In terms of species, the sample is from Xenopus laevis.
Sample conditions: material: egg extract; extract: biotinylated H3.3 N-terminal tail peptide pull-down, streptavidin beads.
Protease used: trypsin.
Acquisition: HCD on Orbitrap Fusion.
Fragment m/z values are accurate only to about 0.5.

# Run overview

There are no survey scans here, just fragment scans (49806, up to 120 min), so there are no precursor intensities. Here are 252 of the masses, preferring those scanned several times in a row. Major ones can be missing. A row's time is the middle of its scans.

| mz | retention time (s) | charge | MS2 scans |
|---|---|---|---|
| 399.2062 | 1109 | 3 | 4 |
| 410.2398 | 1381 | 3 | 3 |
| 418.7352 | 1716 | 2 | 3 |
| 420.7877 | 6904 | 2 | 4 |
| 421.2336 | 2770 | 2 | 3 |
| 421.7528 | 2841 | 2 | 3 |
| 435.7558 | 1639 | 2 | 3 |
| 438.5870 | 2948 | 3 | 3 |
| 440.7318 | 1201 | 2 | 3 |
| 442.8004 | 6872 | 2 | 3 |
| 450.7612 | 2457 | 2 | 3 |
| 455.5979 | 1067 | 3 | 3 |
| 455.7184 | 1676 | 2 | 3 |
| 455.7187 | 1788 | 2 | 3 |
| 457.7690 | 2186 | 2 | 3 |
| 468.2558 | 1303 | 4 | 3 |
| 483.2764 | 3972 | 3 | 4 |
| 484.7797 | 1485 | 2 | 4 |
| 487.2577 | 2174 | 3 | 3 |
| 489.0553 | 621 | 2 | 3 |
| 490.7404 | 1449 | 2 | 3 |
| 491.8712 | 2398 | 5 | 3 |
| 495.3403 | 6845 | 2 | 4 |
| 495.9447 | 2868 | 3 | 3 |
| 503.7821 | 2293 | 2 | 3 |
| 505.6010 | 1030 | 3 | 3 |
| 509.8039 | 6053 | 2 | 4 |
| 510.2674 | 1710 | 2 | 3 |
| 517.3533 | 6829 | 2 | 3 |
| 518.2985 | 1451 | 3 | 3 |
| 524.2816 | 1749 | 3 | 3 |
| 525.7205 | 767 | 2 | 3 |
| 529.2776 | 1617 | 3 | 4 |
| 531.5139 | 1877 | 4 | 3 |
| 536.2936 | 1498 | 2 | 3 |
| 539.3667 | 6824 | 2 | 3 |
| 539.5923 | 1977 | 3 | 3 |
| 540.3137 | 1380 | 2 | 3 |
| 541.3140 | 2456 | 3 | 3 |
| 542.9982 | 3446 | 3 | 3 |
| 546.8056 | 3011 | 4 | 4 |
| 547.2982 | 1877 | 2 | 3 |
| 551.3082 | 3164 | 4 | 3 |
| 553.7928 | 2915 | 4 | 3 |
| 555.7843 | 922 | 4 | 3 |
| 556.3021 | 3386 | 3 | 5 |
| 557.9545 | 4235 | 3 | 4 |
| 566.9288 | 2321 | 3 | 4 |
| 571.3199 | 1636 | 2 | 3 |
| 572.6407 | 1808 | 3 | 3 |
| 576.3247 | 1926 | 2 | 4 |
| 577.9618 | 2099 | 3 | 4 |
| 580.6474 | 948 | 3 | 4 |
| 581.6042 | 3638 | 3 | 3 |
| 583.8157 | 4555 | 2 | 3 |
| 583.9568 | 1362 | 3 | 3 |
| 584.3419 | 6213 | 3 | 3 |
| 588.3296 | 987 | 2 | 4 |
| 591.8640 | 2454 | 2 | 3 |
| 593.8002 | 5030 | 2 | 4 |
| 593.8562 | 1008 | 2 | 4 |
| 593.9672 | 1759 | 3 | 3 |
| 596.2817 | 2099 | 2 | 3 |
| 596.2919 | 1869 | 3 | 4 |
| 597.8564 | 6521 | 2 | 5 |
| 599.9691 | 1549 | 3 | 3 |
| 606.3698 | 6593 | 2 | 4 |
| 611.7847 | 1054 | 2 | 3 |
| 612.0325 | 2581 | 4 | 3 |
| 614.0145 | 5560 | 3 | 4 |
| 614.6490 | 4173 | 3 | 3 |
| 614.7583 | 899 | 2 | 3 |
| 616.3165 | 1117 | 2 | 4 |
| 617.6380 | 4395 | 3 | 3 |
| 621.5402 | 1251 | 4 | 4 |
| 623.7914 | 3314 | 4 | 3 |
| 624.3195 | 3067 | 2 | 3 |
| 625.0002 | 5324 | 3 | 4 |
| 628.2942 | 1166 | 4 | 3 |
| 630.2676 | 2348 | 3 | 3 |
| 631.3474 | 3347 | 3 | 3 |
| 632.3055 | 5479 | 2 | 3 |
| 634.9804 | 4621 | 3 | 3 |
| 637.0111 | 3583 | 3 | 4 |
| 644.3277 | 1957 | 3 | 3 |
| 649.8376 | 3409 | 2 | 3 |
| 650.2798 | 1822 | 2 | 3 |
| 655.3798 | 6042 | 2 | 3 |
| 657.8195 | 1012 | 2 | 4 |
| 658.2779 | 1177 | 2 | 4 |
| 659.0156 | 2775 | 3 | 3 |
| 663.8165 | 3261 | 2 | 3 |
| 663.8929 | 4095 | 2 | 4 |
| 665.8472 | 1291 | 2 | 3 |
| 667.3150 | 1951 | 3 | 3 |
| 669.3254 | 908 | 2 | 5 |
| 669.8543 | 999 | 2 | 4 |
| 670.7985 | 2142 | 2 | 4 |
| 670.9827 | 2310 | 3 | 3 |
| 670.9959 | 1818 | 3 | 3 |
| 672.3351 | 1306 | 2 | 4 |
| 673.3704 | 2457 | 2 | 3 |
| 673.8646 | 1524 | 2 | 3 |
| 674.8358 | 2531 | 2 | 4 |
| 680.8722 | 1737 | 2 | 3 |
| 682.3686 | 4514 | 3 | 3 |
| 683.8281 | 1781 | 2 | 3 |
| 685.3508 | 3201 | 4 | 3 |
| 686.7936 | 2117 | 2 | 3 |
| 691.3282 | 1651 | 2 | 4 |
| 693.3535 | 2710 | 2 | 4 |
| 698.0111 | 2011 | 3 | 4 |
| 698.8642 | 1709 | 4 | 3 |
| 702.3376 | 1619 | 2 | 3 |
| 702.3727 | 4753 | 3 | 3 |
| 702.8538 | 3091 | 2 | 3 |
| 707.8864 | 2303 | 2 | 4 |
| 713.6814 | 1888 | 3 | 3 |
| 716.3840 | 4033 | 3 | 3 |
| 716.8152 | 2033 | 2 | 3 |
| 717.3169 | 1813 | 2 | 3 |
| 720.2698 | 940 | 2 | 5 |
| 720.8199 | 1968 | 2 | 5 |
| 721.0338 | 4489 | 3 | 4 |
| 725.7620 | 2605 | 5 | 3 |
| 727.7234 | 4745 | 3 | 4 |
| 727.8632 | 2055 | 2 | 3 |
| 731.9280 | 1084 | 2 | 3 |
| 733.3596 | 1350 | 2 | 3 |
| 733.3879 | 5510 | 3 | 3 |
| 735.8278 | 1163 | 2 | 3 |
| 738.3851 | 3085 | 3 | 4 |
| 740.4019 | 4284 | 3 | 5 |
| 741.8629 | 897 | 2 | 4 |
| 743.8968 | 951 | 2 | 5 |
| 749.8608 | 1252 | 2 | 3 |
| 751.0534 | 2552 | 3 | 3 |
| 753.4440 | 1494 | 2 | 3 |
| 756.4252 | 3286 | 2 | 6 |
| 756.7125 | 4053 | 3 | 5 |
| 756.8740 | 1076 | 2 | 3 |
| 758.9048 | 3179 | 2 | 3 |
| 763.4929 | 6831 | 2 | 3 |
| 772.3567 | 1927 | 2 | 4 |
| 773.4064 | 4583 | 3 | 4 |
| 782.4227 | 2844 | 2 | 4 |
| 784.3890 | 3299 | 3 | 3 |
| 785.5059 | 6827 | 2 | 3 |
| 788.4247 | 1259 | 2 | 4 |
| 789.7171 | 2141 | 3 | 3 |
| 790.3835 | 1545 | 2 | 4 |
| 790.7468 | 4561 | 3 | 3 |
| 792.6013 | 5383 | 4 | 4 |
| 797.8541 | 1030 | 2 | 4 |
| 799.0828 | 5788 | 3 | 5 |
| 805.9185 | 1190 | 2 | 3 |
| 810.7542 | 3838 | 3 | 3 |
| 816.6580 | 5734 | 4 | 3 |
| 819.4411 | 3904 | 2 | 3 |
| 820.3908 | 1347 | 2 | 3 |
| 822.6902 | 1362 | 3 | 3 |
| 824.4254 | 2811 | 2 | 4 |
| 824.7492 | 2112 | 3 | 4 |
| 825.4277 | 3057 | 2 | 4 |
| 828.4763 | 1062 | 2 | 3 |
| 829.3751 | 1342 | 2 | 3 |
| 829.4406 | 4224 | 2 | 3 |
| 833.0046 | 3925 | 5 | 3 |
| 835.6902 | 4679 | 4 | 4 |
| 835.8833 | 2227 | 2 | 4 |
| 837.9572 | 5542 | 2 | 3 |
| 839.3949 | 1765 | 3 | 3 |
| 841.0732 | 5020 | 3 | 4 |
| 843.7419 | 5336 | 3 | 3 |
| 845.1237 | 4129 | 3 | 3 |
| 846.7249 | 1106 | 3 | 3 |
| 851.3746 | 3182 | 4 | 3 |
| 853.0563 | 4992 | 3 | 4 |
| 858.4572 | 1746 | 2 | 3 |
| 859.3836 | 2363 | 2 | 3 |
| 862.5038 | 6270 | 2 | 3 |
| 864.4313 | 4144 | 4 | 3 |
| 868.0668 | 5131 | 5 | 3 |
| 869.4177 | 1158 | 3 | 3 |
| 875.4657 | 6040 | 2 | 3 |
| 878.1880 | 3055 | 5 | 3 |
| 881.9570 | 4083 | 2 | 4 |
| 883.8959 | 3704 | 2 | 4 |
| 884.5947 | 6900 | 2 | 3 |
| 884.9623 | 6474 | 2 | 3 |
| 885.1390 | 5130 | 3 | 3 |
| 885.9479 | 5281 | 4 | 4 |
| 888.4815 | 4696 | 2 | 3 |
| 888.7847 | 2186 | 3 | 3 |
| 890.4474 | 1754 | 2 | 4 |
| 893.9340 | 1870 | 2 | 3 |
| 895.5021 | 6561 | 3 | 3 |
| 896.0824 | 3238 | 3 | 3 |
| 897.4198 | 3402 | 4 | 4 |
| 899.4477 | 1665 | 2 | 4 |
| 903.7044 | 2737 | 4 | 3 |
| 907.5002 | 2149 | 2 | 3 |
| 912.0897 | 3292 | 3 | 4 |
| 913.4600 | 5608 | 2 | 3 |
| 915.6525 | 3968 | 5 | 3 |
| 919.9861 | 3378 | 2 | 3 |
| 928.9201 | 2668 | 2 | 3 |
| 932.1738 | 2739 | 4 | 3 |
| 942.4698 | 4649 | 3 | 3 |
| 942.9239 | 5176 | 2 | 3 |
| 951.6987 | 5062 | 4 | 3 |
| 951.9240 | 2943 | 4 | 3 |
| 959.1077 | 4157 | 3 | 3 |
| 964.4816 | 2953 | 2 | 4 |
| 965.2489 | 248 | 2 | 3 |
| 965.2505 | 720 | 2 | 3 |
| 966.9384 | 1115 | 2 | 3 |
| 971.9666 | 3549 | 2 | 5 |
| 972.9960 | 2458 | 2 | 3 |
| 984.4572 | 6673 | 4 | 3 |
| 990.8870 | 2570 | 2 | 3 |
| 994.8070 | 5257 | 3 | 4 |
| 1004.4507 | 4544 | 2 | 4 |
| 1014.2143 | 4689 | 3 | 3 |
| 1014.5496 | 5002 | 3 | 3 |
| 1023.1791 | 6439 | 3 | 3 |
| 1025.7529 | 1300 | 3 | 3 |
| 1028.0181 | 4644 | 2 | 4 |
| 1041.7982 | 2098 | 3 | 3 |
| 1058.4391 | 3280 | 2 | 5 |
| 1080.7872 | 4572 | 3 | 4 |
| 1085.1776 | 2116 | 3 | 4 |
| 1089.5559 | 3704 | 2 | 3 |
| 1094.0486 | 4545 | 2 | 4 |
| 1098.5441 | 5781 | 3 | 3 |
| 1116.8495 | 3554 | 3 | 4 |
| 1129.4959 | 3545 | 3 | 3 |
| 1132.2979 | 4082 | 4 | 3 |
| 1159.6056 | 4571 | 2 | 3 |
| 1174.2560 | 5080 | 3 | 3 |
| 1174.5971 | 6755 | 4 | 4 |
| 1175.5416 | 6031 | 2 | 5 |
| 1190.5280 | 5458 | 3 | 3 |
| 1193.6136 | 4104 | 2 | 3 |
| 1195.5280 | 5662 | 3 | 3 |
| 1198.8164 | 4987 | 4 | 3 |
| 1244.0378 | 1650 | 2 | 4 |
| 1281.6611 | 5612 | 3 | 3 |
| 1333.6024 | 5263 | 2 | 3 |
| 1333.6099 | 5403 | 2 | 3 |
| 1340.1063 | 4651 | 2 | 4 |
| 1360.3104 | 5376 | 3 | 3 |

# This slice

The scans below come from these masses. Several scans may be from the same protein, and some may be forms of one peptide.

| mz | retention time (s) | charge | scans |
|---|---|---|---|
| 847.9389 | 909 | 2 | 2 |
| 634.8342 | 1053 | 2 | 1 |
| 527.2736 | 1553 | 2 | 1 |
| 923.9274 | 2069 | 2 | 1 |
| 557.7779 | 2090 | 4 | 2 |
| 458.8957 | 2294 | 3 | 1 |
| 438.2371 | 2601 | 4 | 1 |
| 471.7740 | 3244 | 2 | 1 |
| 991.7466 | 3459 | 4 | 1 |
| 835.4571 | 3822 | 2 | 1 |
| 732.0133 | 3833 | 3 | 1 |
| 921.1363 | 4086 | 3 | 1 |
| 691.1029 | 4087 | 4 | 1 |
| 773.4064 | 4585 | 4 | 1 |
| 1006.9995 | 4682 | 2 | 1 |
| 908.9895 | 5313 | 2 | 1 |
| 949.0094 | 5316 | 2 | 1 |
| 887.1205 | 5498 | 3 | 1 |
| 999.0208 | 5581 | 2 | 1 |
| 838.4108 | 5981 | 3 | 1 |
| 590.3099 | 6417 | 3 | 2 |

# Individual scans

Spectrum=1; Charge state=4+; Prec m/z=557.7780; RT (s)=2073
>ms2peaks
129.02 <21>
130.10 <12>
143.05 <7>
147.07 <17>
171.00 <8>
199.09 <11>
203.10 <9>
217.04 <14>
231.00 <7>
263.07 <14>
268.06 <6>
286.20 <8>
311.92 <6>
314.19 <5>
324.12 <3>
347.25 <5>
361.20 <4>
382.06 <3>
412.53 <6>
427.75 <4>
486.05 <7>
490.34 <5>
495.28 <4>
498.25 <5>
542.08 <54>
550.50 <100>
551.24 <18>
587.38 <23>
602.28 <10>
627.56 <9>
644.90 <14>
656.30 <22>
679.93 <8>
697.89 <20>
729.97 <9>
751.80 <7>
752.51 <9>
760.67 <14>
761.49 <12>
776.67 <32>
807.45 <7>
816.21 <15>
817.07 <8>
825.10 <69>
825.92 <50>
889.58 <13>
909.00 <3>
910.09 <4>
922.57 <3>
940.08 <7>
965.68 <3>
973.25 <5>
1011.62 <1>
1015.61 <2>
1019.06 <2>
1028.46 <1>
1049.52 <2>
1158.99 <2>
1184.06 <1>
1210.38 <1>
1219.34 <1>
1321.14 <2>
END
Peak annotations: no assignments
What it could be: no confident match

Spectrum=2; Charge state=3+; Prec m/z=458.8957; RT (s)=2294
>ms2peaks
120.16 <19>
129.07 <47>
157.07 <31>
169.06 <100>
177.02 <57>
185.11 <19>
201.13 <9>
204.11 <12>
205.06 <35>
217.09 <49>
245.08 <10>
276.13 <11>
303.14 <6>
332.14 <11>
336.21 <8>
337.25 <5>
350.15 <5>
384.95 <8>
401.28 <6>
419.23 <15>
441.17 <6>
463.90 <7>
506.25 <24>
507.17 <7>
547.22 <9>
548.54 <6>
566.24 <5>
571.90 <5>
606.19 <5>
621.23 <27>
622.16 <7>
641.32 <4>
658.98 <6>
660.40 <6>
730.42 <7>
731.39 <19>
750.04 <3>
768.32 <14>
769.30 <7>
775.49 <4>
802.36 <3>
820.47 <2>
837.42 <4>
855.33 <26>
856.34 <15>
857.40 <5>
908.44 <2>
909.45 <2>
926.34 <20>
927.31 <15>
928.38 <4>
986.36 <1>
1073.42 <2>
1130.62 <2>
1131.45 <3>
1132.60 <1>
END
Peak annotations:
a2: 217.09
y1-H2O: 129.07
y6: 621.23
y8: 855.33
y5: 506.25
y9: 926.34
Imm-F: 120.16
y4: 419.23
y8 isotope: 856.34
y9 isotope: 927.31
y7: 768.32
y2: 204.11
y3: 332.14
b2: 245.08
y6 isotope: 622.16
y5 isotope: 507.17
y9 2+: 463.90
y7 isotope: 769.30
y4-H2O: 401.28
y11 2+: 566.24
y8-H2O: 837.42
y11: 1130.62
y9-NH3: 909.45
y10: 1073.42
What it could be:
1. LMGFASFDSSKGK - very strong

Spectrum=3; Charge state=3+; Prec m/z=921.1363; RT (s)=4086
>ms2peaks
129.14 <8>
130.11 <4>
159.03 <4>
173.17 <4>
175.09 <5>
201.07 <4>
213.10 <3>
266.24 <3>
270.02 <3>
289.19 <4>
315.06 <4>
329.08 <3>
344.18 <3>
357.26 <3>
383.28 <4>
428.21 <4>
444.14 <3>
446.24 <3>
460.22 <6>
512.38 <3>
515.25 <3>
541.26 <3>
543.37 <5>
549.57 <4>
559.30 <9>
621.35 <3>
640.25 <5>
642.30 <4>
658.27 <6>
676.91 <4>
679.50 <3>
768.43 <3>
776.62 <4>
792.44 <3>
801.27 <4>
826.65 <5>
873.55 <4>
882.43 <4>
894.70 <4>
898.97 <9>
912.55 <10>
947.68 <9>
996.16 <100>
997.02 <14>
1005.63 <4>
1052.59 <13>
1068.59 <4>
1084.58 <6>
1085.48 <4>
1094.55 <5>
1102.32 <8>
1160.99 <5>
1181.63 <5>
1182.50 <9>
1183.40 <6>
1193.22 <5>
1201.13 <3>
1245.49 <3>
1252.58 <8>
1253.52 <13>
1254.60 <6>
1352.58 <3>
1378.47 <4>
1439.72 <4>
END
Peak annotations:
y18 2+: 996.16
y17 2+: 947.68
y16 2+: 898.97
b5: 559.30
y20 2+: 1102.32
y9: 1084.58
b6: 658.27
y1: 175.09
b10-H2O: 1094.55
b3: 315.06
a2: 159.03
y9 isotope: 1085.48
b4-H2O: 428.21
b5-H2O: 541.26
b4: 446.24
y4: 512.38
What it could be:
1. VSQMLVLPPFQGEGHGAQLMETVHR - strong

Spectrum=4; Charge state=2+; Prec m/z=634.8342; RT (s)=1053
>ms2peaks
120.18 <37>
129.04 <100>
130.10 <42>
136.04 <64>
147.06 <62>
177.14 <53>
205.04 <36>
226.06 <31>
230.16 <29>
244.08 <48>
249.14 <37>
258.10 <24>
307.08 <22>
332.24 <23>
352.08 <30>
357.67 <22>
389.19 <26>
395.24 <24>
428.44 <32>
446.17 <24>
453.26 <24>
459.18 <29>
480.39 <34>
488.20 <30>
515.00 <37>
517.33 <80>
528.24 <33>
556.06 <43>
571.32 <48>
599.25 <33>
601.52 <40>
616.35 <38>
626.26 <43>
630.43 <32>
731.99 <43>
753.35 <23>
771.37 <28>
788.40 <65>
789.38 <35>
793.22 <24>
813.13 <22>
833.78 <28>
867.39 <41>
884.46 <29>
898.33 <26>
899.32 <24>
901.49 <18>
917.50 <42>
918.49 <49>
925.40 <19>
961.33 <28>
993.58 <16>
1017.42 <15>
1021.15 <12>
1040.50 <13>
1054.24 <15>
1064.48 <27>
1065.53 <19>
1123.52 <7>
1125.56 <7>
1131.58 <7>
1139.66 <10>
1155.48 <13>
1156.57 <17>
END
Peak annotations:
y1-H2O: 129.04
y5: 517.33
y8: 788.40
y1: 147.06
a2: 177.14
y9: 917.50
Imm-F: 120.18
b2: 205.04
y8 isotope: 789.38
y6: 630.43
b3: 352.08
y9 2+: 459.18
y8-NH3: 771.37
y10: 1064.48
a4: 453.26
y4: 446.17
y3: 332.24
b10: 1065.53
What it could be:
1. GFFEGTIANKGK - very strong

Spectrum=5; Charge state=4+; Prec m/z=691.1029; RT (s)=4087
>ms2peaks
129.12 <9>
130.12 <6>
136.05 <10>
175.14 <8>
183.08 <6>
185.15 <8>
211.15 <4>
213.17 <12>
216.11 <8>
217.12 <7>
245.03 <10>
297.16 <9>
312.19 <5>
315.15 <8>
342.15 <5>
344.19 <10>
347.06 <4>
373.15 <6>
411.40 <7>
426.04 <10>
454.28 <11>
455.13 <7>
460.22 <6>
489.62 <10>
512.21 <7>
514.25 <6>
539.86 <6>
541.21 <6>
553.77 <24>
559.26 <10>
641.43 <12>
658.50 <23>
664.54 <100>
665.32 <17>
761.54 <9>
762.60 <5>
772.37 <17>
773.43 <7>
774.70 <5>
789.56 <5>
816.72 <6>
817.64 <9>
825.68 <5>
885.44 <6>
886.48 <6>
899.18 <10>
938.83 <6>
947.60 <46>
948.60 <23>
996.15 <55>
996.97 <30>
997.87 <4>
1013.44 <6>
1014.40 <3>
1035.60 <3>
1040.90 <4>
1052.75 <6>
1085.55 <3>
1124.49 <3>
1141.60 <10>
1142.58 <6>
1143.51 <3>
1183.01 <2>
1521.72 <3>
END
The same neutral mass as scan 3, at another charge and at about the same time. Shared peaks include that scan's b3, b5, y1, y4, y16 2+, y17 2+ and y18 2+.
Peak annotations:
y18 3+: 664.54
y18 2+: 996.15
y17 2+: 947.60
b6 or y18-H2O 3+: 658.50
y6: 772.37
y5: 641.43
b5: 559.26
y16 2+: 899.18
y10: 1141.60
y14 2+: 761.54
b3-H2O: 297.16
y1: 175.14
b3: 315.15
y6 isotope: 773.43
y3: 411.40
y4: 512.21
b5-H2O: 541.21
y7: 885.44
y10 isotope: 1142.58
y8: 1013.44
y15 2+: 825.68
y2: 312.19
y14: 1521.72
y8 isotope: 1014.40
y10-NH3: 1124.49
What it could be:
1. VSQMLVLPPFQGEGHGAQLMETVHR - very strong

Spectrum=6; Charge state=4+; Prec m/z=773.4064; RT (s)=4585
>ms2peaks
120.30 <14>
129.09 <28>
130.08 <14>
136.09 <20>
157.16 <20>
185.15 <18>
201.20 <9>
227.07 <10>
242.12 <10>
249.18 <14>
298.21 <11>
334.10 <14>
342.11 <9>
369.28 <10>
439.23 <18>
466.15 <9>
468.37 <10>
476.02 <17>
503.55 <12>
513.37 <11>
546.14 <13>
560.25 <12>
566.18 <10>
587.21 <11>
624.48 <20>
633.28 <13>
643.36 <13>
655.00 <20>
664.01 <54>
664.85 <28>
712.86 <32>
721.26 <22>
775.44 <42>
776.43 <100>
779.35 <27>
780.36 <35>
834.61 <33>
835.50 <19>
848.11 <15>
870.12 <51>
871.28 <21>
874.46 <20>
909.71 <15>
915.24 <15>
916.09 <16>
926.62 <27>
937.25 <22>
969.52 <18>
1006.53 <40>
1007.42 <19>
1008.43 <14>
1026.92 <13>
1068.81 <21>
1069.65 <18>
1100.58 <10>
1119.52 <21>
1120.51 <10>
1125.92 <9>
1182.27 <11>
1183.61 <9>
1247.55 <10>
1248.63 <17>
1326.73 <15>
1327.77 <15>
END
Peak annotations: no assignments
What it could be: no confident match

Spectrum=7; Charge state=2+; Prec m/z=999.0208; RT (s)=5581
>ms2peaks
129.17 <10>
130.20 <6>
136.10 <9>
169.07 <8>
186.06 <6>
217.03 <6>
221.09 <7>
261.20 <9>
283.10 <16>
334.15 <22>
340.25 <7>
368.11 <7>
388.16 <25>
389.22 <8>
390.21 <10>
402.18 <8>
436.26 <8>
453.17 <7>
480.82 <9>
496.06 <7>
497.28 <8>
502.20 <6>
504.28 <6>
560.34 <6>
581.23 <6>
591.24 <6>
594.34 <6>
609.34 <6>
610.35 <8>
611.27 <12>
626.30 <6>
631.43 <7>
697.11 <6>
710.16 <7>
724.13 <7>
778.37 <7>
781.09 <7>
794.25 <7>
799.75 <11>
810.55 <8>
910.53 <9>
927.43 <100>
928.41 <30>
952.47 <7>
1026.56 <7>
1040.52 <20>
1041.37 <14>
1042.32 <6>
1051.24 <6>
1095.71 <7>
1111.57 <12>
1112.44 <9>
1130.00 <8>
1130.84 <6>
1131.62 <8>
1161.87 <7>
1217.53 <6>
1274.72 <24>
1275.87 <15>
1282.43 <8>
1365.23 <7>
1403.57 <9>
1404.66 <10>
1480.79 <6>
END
Peak annotations:
y9: 927.43
y9 isotope: 928.41
y12: 1274.72
b3: 334.15
y10: 1040.52
y12 isotope: 1275.87
y10 isotope: 1041.37
y11: 1111.57
Imm-Y: 136.10
y11 isotope: 1112.44
y13: 1403.57
a4: 453.17
y6: 631.43
b2: 221.09
y5: 560.34
b5: 594.34
What it could be:
1. GYIFLEYALPAQAQDAVK - very strong

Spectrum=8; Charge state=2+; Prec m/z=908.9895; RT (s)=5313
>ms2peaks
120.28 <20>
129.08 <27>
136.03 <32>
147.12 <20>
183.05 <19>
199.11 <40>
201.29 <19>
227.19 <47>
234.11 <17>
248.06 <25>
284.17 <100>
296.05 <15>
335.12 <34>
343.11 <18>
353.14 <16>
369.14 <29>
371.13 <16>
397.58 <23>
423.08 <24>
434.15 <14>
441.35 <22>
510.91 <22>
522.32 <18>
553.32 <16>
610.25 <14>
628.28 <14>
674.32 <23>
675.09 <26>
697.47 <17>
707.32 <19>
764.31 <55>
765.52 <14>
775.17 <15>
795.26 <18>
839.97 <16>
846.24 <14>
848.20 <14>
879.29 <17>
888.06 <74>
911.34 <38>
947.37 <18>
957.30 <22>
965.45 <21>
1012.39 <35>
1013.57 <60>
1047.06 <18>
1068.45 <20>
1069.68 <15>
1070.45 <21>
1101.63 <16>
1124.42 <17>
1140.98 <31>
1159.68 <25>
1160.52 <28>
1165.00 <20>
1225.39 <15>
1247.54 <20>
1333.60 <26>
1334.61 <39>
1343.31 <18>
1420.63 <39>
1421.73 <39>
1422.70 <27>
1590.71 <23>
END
Peak annotations:
b3: 284.17
y8: 764.31
b2: 227.19
a2: 199.11
y14 isotope: 1421.73
y14: 1420.63
y9: 911.34
y10: 1012.39
y3: 335.12
a4: 369.14
y1-H2O: 129.08
y13: 1333.60
y11: 1159.68
y16: 1590.71
y1: 147.12
y7: 707.32
y2: 234.11
b6-H2O: 553.32
y4: 434.15
What it could be:
1. ILGLSSSFTFGSVSVTSK - very strong

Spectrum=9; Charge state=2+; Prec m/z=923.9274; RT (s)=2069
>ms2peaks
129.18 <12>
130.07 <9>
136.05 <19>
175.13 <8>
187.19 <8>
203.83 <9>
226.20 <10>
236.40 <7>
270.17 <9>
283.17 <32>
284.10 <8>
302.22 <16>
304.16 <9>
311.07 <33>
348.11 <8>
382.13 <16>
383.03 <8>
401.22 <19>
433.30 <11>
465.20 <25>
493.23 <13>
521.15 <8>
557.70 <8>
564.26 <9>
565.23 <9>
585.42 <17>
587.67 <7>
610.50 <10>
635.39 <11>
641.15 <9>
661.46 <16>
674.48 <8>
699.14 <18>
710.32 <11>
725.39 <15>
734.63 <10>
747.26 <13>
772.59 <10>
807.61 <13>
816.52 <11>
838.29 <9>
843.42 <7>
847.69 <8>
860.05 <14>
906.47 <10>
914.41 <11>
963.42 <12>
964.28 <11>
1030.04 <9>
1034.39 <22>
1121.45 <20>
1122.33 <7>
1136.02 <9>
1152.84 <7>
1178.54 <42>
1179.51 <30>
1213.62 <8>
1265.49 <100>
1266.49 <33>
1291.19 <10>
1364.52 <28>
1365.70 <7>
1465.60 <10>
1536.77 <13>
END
Peak annotations:
y12: 1265.49
y11: 1178.54
y12 isotope: 1266.49
b2: 311.07
a2: 283.17
y11 isotope: 1179.51
y13: 1364.52
b4-H2O: 465.20
y9: 1034.39
y10: 1121.45
b3: 382.13
y6: 747.26
y15: 1536.77
y8: 963.42
y14: 1465.60
y2: 304.16
b5-NH3: 565.23
b5-H2O: 564.26
y1: 175.13
y13 isotope: 1365.70
y10 isotope: 1122.33
What it could be:
1. YFATVSGSASETNVEER - very strong

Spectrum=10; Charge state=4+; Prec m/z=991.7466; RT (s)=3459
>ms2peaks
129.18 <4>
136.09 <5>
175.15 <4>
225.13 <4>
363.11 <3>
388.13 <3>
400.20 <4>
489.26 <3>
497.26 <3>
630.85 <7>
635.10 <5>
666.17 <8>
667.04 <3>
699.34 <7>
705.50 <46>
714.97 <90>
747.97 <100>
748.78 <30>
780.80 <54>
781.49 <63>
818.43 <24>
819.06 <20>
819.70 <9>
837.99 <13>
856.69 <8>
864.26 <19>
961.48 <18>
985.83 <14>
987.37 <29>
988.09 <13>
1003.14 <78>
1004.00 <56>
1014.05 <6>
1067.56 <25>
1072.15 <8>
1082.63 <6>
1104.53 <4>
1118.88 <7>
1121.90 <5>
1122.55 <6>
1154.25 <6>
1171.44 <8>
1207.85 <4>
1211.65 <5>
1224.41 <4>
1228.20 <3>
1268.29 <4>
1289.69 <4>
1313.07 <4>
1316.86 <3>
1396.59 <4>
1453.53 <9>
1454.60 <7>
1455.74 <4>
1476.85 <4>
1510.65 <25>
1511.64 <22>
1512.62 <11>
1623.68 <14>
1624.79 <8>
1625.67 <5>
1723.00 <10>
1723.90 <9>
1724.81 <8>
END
Peak annotations:
b20 3+: 747.97
b19 3+: 714.97
b18 2+: 1003.14
b21 3+: 780.80
b8: 987.37
y15: 1510.65
b22 3+: 818.43
y15 isotope: 1511.64
b16 2+: 864.26
b27 3+: 961.48
y16: 1623.68
y17: 1723.00
y17 isotope: 1723.90
y14: 1453.53
b10-NH3: 1171.44
y16 isotope: 1624.79
y14 isotope: 1454.60
y21 2+: 1118.88
y10: 1082.63
y11: 1211.65
b5: 635.10
Imm-Y: 136.09
y13: 1396.59
b28 2+: 1476.85
y1: 175.15
y3: 363.11
b4-NH3: 489.26
b3-NH3: 388.13
What it could be:
1. TFRTERPVNSAAVSPIYDHVVLGGGQEAMDVTTTSTR as its M+1 isotope - weak
2. TFRTERPVN(deam)SAAVSPIYDHVVLGGGQEAMDVTTTSTR - very weak
3. TFR(cit)TERPVNSAAVSPIYDHVVLGGGQEAMDVTTTSTR - very weak

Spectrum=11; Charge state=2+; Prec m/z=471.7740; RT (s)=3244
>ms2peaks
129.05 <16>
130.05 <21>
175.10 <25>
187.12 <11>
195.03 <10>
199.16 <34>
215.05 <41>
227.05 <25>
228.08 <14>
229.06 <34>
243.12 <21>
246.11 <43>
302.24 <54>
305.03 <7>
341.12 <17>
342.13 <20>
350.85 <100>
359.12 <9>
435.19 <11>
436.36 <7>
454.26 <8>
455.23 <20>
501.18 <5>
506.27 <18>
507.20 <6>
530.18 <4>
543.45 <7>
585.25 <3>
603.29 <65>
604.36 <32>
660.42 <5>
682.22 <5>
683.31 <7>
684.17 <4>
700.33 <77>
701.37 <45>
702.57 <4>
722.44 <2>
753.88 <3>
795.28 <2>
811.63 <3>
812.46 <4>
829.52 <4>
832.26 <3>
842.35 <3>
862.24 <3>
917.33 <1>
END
Peak annotations:
y6 2+: 350.85
y6: 700.33
y5: 603.29
y5 2+: 302.24
y6 isotope: 701.37
a2: 215.05
y5 isotope: 604.36
y1: 175.10
b2: 243.12
y4: 506.27
y3: 435.19
y2-NH3: 305.03
y6-NH3: 683.31
y4 isotope: 507.20
y7-NH3: 812.46
y7: 829.52
y5-H2O: 585.25
What it could be:
1. IEPPALFR - strong

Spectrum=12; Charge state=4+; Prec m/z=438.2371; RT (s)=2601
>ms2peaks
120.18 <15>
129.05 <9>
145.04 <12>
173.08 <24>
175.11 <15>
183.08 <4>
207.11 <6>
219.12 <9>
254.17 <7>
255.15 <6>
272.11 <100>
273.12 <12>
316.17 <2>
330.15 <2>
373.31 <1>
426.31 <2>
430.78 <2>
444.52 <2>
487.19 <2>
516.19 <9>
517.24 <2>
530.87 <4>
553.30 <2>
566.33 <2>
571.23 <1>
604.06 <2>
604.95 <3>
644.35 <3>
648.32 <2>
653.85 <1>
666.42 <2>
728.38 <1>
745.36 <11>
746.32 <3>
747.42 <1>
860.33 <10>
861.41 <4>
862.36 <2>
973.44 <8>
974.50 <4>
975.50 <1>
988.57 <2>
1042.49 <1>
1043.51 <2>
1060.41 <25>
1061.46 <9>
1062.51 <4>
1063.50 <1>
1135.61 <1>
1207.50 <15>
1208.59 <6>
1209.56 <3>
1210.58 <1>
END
Peak annotations:
b2: 272.11
b9: 1060.41
Imm-F: 120.18
b10: 1207.50
y1: 175.11
y2 2+: 145.04
b9 isotope: 1061.46
b8: 973.44
b2-H2O: 254.17
b10 isotope: 1208.59
b8 isotope: 974.50
b9 2+: 530.87
y11-H2O 2+: 666.42
b8 2+: 487.19
What it could be:
1. DREAWFPASFVRLR - weak
2. ATVFSLDTKPRFDPR - very weak
Different peptides fit this precursor.

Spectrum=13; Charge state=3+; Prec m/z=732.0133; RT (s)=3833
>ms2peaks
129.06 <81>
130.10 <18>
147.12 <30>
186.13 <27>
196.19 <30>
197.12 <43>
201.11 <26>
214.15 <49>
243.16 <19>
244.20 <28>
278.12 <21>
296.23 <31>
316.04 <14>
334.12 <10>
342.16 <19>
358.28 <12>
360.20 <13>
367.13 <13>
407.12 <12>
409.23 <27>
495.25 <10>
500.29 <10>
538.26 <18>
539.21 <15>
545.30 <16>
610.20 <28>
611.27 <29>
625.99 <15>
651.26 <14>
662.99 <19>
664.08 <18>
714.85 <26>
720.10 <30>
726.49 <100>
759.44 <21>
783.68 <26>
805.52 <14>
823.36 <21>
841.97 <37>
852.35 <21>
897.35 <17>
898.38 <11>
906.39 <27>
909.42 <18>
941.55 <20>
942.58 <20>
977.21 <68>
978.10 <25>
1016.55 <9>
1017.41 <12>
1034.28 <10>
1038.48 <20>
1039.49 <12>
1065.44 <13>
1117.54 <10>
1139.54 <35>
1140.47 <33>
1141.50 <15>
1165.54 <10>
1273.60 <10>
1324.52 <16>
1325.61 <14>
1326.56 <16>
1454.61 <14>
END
Peak annotations:
y1-H2O: 129.06
y17 2+: 977.21
a2: 214.15
y9: 1139.54
b3-NH3: 296.23
y1: 147.12
b6-NH3: 611.27
y15 2+: 906.39
y3: 409.23
y2: 278.12
b8-H2O: 852.35
y16 2+: 941.55
y8: 1038.48
y11 2+: 662.99
y7: 909.42
y4: 538.26
y11: 1324.52
y11 isotope: 1325.61
y5: 651.26
b4-NH3: 367.13
y8 isotope: 1039.49
b5-H2O: 495.25
What it could be:
1. QLAAEDLEGKTEEEIEMMK - very strong

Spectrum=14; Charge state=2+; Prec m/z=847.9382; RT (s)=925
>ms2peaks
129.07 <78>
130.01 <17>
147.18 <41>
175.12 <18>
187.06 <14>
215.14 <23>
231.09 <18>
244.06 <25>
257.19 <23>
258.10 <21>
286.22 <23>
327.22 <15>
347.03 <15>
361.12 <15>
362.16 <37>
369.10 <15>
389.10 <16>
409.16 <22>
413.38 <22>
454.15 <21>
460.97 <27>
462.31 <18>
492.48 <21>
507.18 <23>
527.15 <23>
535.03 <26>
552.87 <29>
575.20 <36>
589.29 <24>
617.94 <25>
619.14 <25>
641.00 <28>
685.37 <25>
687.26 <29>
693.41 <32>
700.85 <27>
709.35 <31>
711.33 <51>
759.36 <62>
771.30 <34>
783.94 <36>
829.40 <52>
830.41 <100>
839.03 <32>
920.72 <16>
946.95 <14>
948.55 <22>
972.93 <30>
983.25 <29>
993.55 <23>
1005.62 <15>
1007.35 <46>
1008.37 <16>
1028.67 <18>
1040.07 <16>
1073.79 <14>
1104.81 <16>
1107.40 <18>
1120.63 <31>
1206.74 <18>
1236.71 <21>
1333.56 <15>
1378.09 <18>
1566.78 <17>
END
Peak annotations:
y1-H2O: 129.07
y7: 759.36
b10: 1007.35
y1: 147.18
y3: 362.16
y5: 575.20
y15 2+: 783.94
prec-H2O 2+: 839.03
b11: 1120.63
y4 or a5: 460.97
b12 2+: 617.94
b7-NH3: 685.37
y9: 993.55
y2-H2O: 257.19
y10: 1107.40
y11: 1206.74
y15: 1566.78
b10 isotope: 1008.37
b3-H2O: 327.22
b13: 1333.56
What it could be:
1. KTDGSVNAYAINVSQK - very strong

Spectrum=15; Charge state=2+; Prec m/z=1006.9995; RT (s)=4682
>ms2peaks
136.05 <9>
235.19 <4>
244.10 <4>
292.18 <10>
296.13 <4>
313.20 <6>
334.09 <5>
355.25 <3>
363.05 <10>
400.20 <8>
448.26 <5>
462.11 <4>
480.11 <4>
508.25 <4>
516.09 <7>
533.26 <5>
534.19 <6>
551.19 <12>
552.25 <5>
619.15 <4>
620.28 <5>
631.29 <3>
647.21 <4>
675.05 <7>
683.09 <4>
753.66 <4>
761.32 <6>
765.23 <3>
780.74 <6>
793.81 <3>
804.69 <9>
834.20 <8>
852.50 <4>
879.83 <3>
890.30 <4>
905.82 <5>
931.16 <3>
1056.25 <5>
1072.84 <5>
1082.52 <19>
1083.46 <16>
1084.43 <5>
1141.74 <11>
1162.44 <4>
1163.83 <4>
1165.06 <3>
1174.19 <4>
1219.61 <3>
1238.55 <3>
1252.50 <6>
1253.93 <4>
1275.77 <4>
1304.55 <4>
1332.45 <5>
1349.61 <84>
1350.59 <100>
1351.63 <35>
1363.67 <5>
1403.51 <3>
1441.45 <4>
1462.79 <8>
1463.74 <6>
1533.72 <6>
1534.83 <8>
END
Peak annotations:
y12: 1349.61
y9 or b11-NH3: 1082.52
b5: 551.19
Imm-Y: 136.05
y3: 400.20
y13: 1462.79
y13 isotope: 1463.74
b5-NH3: 534.19
y11: 1252.50
b7: 761.32
y14: 1533.72
b3-H2O: 334.09
b5 isotope: 552.25
y5: 620.28
b5-H2O: 533.26
b4-H2O: 462.11
b4: 480.11
b6-NH3: 647.21
y6-H2O: 765.23
What it could be:
1. STYQALPGLPAMYGYPQR - strong

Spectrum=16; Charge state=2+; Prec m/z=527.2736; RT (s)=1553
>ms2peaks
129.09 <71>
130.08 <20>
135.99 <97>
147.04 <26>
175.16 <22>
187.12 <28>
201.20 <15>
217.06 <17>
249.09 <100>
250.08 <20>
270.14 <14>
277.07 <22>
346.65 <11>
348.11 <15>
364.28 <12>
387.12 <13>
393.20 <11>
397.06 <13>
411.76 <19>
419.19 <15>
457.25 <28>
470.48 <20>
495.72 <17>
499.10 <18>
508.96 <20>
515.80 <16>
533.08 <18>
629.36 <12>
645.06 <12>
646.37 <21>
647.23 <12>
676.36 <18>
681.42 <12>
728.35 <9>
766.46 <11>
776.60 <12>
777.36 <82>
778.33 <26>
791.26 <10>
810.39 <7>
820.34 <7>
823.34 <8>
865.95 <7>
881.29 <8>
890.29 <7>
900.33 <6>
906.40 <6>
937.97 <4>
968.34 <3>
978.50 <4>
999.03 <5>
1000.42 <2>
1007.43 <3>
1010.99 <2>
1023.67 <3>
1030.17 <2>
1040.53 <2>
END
Peak annotations:
a2: 249.09
y7: 777.36
y1-H2O: 129.09
y1: 147.04
y7 isotope: 778.33
b2: 277.07
y6: 646.37
y5: 533.08
y2-NH3: 217.06
y4-H2O 2+: 201.20
y3: 348.11
y4: 419.19
y6 isotope: 647.23
b7: 820.34
What it could be:
1. YIMLNANSK - very strong

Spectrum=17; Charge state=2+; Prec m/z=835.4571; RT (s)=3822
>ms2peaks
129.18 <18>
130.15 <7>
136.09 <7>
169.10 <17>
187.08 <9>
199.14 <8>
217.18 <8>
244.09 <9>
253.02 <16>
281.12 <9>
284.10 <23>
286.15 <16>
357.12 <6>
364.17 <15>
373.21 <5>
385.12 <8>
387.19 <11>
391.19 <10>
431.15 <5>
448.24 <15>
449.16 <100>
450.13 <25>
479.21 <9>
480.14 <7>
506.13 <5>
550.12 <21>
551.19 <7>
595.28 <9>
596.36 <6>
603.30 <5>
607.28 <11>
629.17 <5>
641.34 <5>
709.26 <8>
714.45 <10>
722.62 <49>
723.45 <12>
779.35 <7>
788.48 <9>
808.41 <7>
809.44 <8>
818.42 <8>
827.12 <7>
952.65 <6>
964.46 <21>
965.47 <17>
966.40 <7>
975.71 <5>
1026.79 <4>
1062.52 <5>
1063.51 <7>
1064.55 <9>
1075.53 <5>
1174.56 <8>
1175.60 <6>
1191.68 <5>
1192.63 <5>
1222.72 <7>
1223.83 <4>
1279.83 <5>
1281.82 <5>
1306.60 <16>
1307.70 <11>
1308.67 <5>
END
Peak annotations:
y13 2+: 722.62
y9: 964.46
y12: 1306.60
y4: 448.24
b3: 364.17
b5: 607.28
y12 isotope: 1307.70
y3: 391.19
y5: 595.28
b4: 479.21
y6: 709.26
y11-NH3: 1174.56
a2: 199.14
b11: 1222.72
y10: 1063.51
y7: 808.41
y11-NH3 isotope: 1175.60
b10: 1075.53
y11: 1191.68
y3-H2O: 373.21
y4-NH3: 431.15
b11 isotope: 1223.83
What it could be:
1. LLHDQVGVVNFGPFK - very strong

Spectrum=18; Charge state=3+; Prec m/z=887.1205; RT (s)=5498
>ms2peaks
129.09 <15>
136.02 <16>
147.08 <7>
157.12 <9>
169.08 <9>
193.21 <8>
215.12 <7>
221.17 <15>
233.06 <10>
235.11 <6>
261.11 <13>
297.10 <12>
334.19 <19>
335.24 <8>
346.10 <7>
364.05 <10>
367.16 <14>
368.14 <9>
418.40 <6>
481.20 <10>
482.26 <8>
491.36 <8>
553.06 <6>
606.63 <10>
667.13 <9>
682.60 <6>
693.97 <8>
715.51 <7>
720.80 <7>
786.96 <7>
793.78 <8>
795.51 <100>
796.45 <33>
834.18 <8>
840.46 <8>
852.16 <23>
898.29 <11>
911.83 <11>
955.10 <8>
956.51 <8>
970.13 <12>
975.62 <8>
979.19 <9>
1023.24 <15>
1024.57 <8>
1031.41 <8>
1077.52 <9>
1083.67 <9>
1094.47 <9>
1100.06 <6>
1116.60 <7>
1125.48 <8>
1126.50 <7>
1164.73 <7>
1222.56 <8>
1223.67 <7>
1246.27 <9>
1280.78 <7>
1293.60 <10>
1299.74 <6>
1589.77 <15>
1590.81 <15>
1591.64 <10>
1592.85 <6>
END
Peak annotations:
y15 2+ or y7: 795.51
y16 2+: 852.16
b3: 334.19
Imm-Y: 136.02
y15: 1589.77
b2: 221.17
y1-H2O: 129.09
y15 isotope: 1590.81
y3: 367.16
b4: 481.20
y12: 1293.60
y10-NH3: 1077.52
y10: 1094.47
y19-H2O 2+: 1024.57
y11: 1222.56
y1: 147.08
y11 isotope: 1223.67
What it could be:
1. GYIFLEYALPAQAQDAIKNADGYK - very strong

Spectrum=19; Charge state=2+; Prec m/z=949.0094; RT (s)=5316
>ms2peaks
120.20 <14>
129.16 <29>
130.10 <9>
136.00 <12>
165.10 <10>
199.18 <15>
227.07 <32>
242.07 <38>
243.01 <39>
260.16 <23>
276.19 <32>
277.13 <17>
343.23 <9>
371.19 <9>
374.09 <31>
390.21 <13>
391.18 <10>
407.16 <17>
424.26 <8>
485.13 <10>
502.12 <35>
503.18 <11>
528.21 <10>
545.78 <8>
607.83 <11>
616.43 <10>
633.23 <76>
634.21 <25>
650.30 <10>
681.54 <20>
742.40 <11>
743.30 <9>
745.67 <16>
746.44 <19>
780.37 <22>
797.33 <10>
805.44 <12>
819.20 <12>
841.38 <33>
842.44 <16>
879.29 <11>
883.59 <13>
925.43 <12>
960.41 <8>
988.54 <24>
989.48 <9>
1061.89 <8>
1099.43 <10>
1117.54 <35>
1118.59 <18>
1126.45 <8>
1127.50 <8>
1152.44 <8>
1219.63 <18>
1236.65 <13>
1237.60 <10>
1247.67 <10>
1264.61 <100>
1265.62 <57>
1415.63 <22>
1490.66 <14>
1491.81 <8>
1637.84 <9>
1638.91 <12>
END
Peak annotations:
b11: 1264.61
y5: 633.23
b11 isotope: 1265.62
y2-NH3: 243.01
b2: 242.07
b10: 1117.54
b8: 841.38
y5 isotope: 634.21
b9: 988.54
y2: 260.16
y6: 780.37
b12 2+: 681.54
b10 isotope: 1118.59
y3: 407.16
b8 isotope: 842.44
b13: 1490.66
a11 or y10-H2O: 1236.65
b15 2+: 883.59
y3-NH3: 390.21
b7: 742.40
b5: 528.21
b11-NH3: 1247.67
b3: 343.23
b14: 1637.84
b9 isotope: 989.48
b13 isotope: 1491.81
What it could be:
1. KLTGKDVVFEFPEFQL - very strong

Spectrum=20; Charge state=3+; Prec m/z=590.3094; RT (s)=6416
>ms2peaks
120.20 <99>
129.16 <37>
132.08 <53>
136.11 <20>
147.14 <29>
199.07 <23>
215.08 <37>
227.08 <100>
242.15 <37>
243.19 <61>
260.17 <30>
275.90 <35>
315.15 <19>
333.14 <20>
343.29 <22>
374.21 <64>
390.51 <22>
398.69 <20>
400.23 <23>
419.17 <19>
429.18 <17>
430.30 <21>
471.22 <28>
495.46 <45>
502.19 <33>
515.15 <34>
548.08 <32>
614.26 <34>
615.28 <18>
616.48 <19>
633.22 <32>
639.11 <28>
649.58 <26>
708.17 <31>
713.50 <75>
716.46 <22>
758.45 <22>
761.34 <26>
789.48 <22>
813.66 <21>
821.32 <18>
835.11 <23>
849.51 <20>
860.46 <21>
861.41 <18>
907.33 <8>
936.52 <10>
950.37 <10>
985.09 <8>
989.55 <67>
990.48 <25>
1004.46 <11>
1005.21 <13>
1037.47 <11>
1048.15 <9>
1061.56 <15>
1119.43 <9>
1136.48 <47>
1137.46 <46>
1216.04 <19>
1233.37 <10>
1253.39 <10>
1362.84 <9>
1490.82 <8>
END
Compared with scan 19, this peptide measures about 128.10 Da lighter. The peaks in common include that scan's y2 and y5. Shifted by that mass: scan 19's b3 to 215.08 (b2 here), b5 to 400.23 (b4 here), b7 to 614.26 (b6 here), b8 to 713.50 (b7 here), b9 to 860.46 (b8 here).
Peak annotations:
Imm-F: 120.20
b7: 713.50
b9: 989.55
y1: 132.08
b10: 1136.48
b9 2+: 495.46
b2: 215.08
y2-H2O: 242.15
b5: 515.15
b6: 614.26
y5: 633.22
y2: 260.17
b9 isotope: 990.48
b4: 400.23
b8: 860.46
b6 isotope: 615.28
What it could be:
1. LTGKDVVFEFPEFQL - very strong

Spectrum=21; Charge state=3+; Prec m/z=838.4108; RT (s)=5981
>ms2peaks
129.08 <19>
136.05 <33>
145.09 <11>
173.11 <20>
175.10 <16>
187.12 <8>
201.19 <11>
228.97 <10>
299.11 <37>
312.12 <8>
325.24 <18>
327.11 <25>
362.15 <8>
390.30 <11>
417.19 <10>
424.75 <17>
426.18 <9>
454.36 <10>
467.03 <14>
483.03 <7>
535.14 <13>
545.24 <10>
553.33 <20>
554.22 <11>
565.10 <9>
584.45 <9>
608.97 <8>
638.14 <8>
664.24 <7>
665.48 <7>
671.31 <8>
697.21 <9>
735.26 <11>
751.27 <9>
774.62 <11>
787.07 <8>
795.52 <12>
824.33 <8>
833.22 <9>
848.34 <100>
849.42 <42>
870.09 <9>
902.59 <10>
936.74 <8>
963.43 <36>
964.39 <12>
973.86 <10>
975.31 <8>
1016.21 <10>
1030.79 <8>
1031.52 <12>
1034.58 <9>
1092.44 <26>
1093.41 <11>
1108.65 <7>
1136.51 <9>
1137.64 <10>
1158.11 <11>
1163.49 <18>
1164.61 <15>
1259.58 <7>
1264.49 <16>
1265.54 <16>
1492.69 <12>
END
Peak annotations:
y7: 848.34
y7 isotope: 849.42
a2: 299.11
y8: 963.43
Imm-Y: 136.05
y9: 1092.44
b2: 327.11
y10: 1163.49
y7 2+: 424.75
y1: 175.10
y11: 1264.49
y11 isotope: 1265.54
y10 isotope: 1164.61
y4: 535.14
y13: 1492.69
y8 isotope: 964.39
y9 isotope: 1093.41
y6: 751.27
b10: 1136.51
b3: 426.18
b15-H2O 2+: 824.33
a10: 1108.65
y5: 664.24
What it could be:
1. YYVSAPNILDITAEDPSENFVR - very strong

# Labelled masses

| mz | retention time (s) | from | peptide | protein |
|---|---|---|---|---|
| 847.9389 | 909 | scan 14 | KTDGSVNAYAINVSQK | snrnp27 |
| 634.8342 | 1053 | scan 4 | GFFEGTIANKGK | a variant or close relative of copa.L |
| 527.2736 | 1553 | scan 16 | YIMLNANSK | top1.2.S |
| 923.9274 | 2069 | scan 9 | YFATVSGSASETNVEER | myo5a.S |
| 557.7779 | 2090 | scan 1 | unlabelled | - |
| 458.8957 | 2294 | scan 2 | LMGFASFDSSKGK | snrnp27 |
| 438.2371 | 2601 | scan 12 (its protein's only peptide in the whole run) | DREAWFPASFVRLR (uncertain) | spata13.S, if the peptide is right (rests on one peptide) |
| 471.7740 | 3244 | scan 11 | IEPPALFR | top1.2.S |
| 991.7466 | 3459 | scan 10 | TFRTERPVNSAAVSPIYDHVVLGGGQEAMDVTTTSTR as its M+1 isotope (uncertain) | eif3i, if the peptide is right |
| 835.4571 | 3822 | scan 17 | LLHDQVGVVNFGPFK | copa.L |
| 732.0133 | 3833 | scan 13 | QLAAEDLEGKTEEEIEMMK | snrnp27 |
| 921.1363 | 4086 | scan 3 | VSQMLVLPPFQGEGHGAQLMETVHR | hat1.S |
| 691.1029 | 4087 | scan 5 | VSQMLVLPPFQGEGHGAQLMETVHR | hat1.S |
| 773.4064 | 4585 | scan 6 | unlabelled | - |
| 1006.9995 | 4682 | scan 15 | STYQALPGLPAMYGYPQR | copa.L |
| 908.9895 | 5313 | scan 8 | ILGLSSSFTFGSVSVTSK | hlcs.L |
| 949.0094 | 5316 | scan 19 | KLTGKDVVFEFPEFQL | rps7 |
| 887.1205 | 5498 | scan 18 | GYIFLEYALPAQAQDAIKNADGYK | a variant or close relative of eif3b |
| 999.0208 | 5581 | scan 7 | GYIFLEYALPAQAQDAVK | eif3b |
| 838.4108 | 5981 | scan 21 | YYVSAPNILDITAEDPSENFVR | a variant or close relative of hat1.S |
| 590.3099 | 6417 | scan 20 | LTGKDVVFEFPEFQL | rps7 |

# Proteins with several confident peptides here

- Scans 2, 13 and 14: 3 peptides of U4/U6.U5 small nuclear ribonucleoprotein 27 kDa protein (snrnp27, Q6GLZ8). These scans cover residues 90-137 of its 158 residues.
- Scans 3, 5 and 21: 2 peptides of Histone acetyltransferase type B catalytic subunit (hat1.S, A0A8J1M0E1) or of its close relatives.
- Scans 4, 15 and 17: 3 peptides of Coatomer subunit alpha (copa.L, A0A8J0TIC5) or of its close relatives.
- Scans 7 and 18: 2 peptides of Eukaryotic translation initiation factor 3 subunit B (eif3b, Q569Z1) or of its close relatives.
- Scans 11 and 16: 2 peptides of DNA topoisomerase I (top1.2.S, A0A1L8GF75). These scans cover residues 360-367 and 431-439 of its 770 residues.
- Scans 19 and 20: 2 peptides of Small ribosomal subunit protein eS7 (rps7, P02362). These scans cover residues 179-194 of its 194 residues.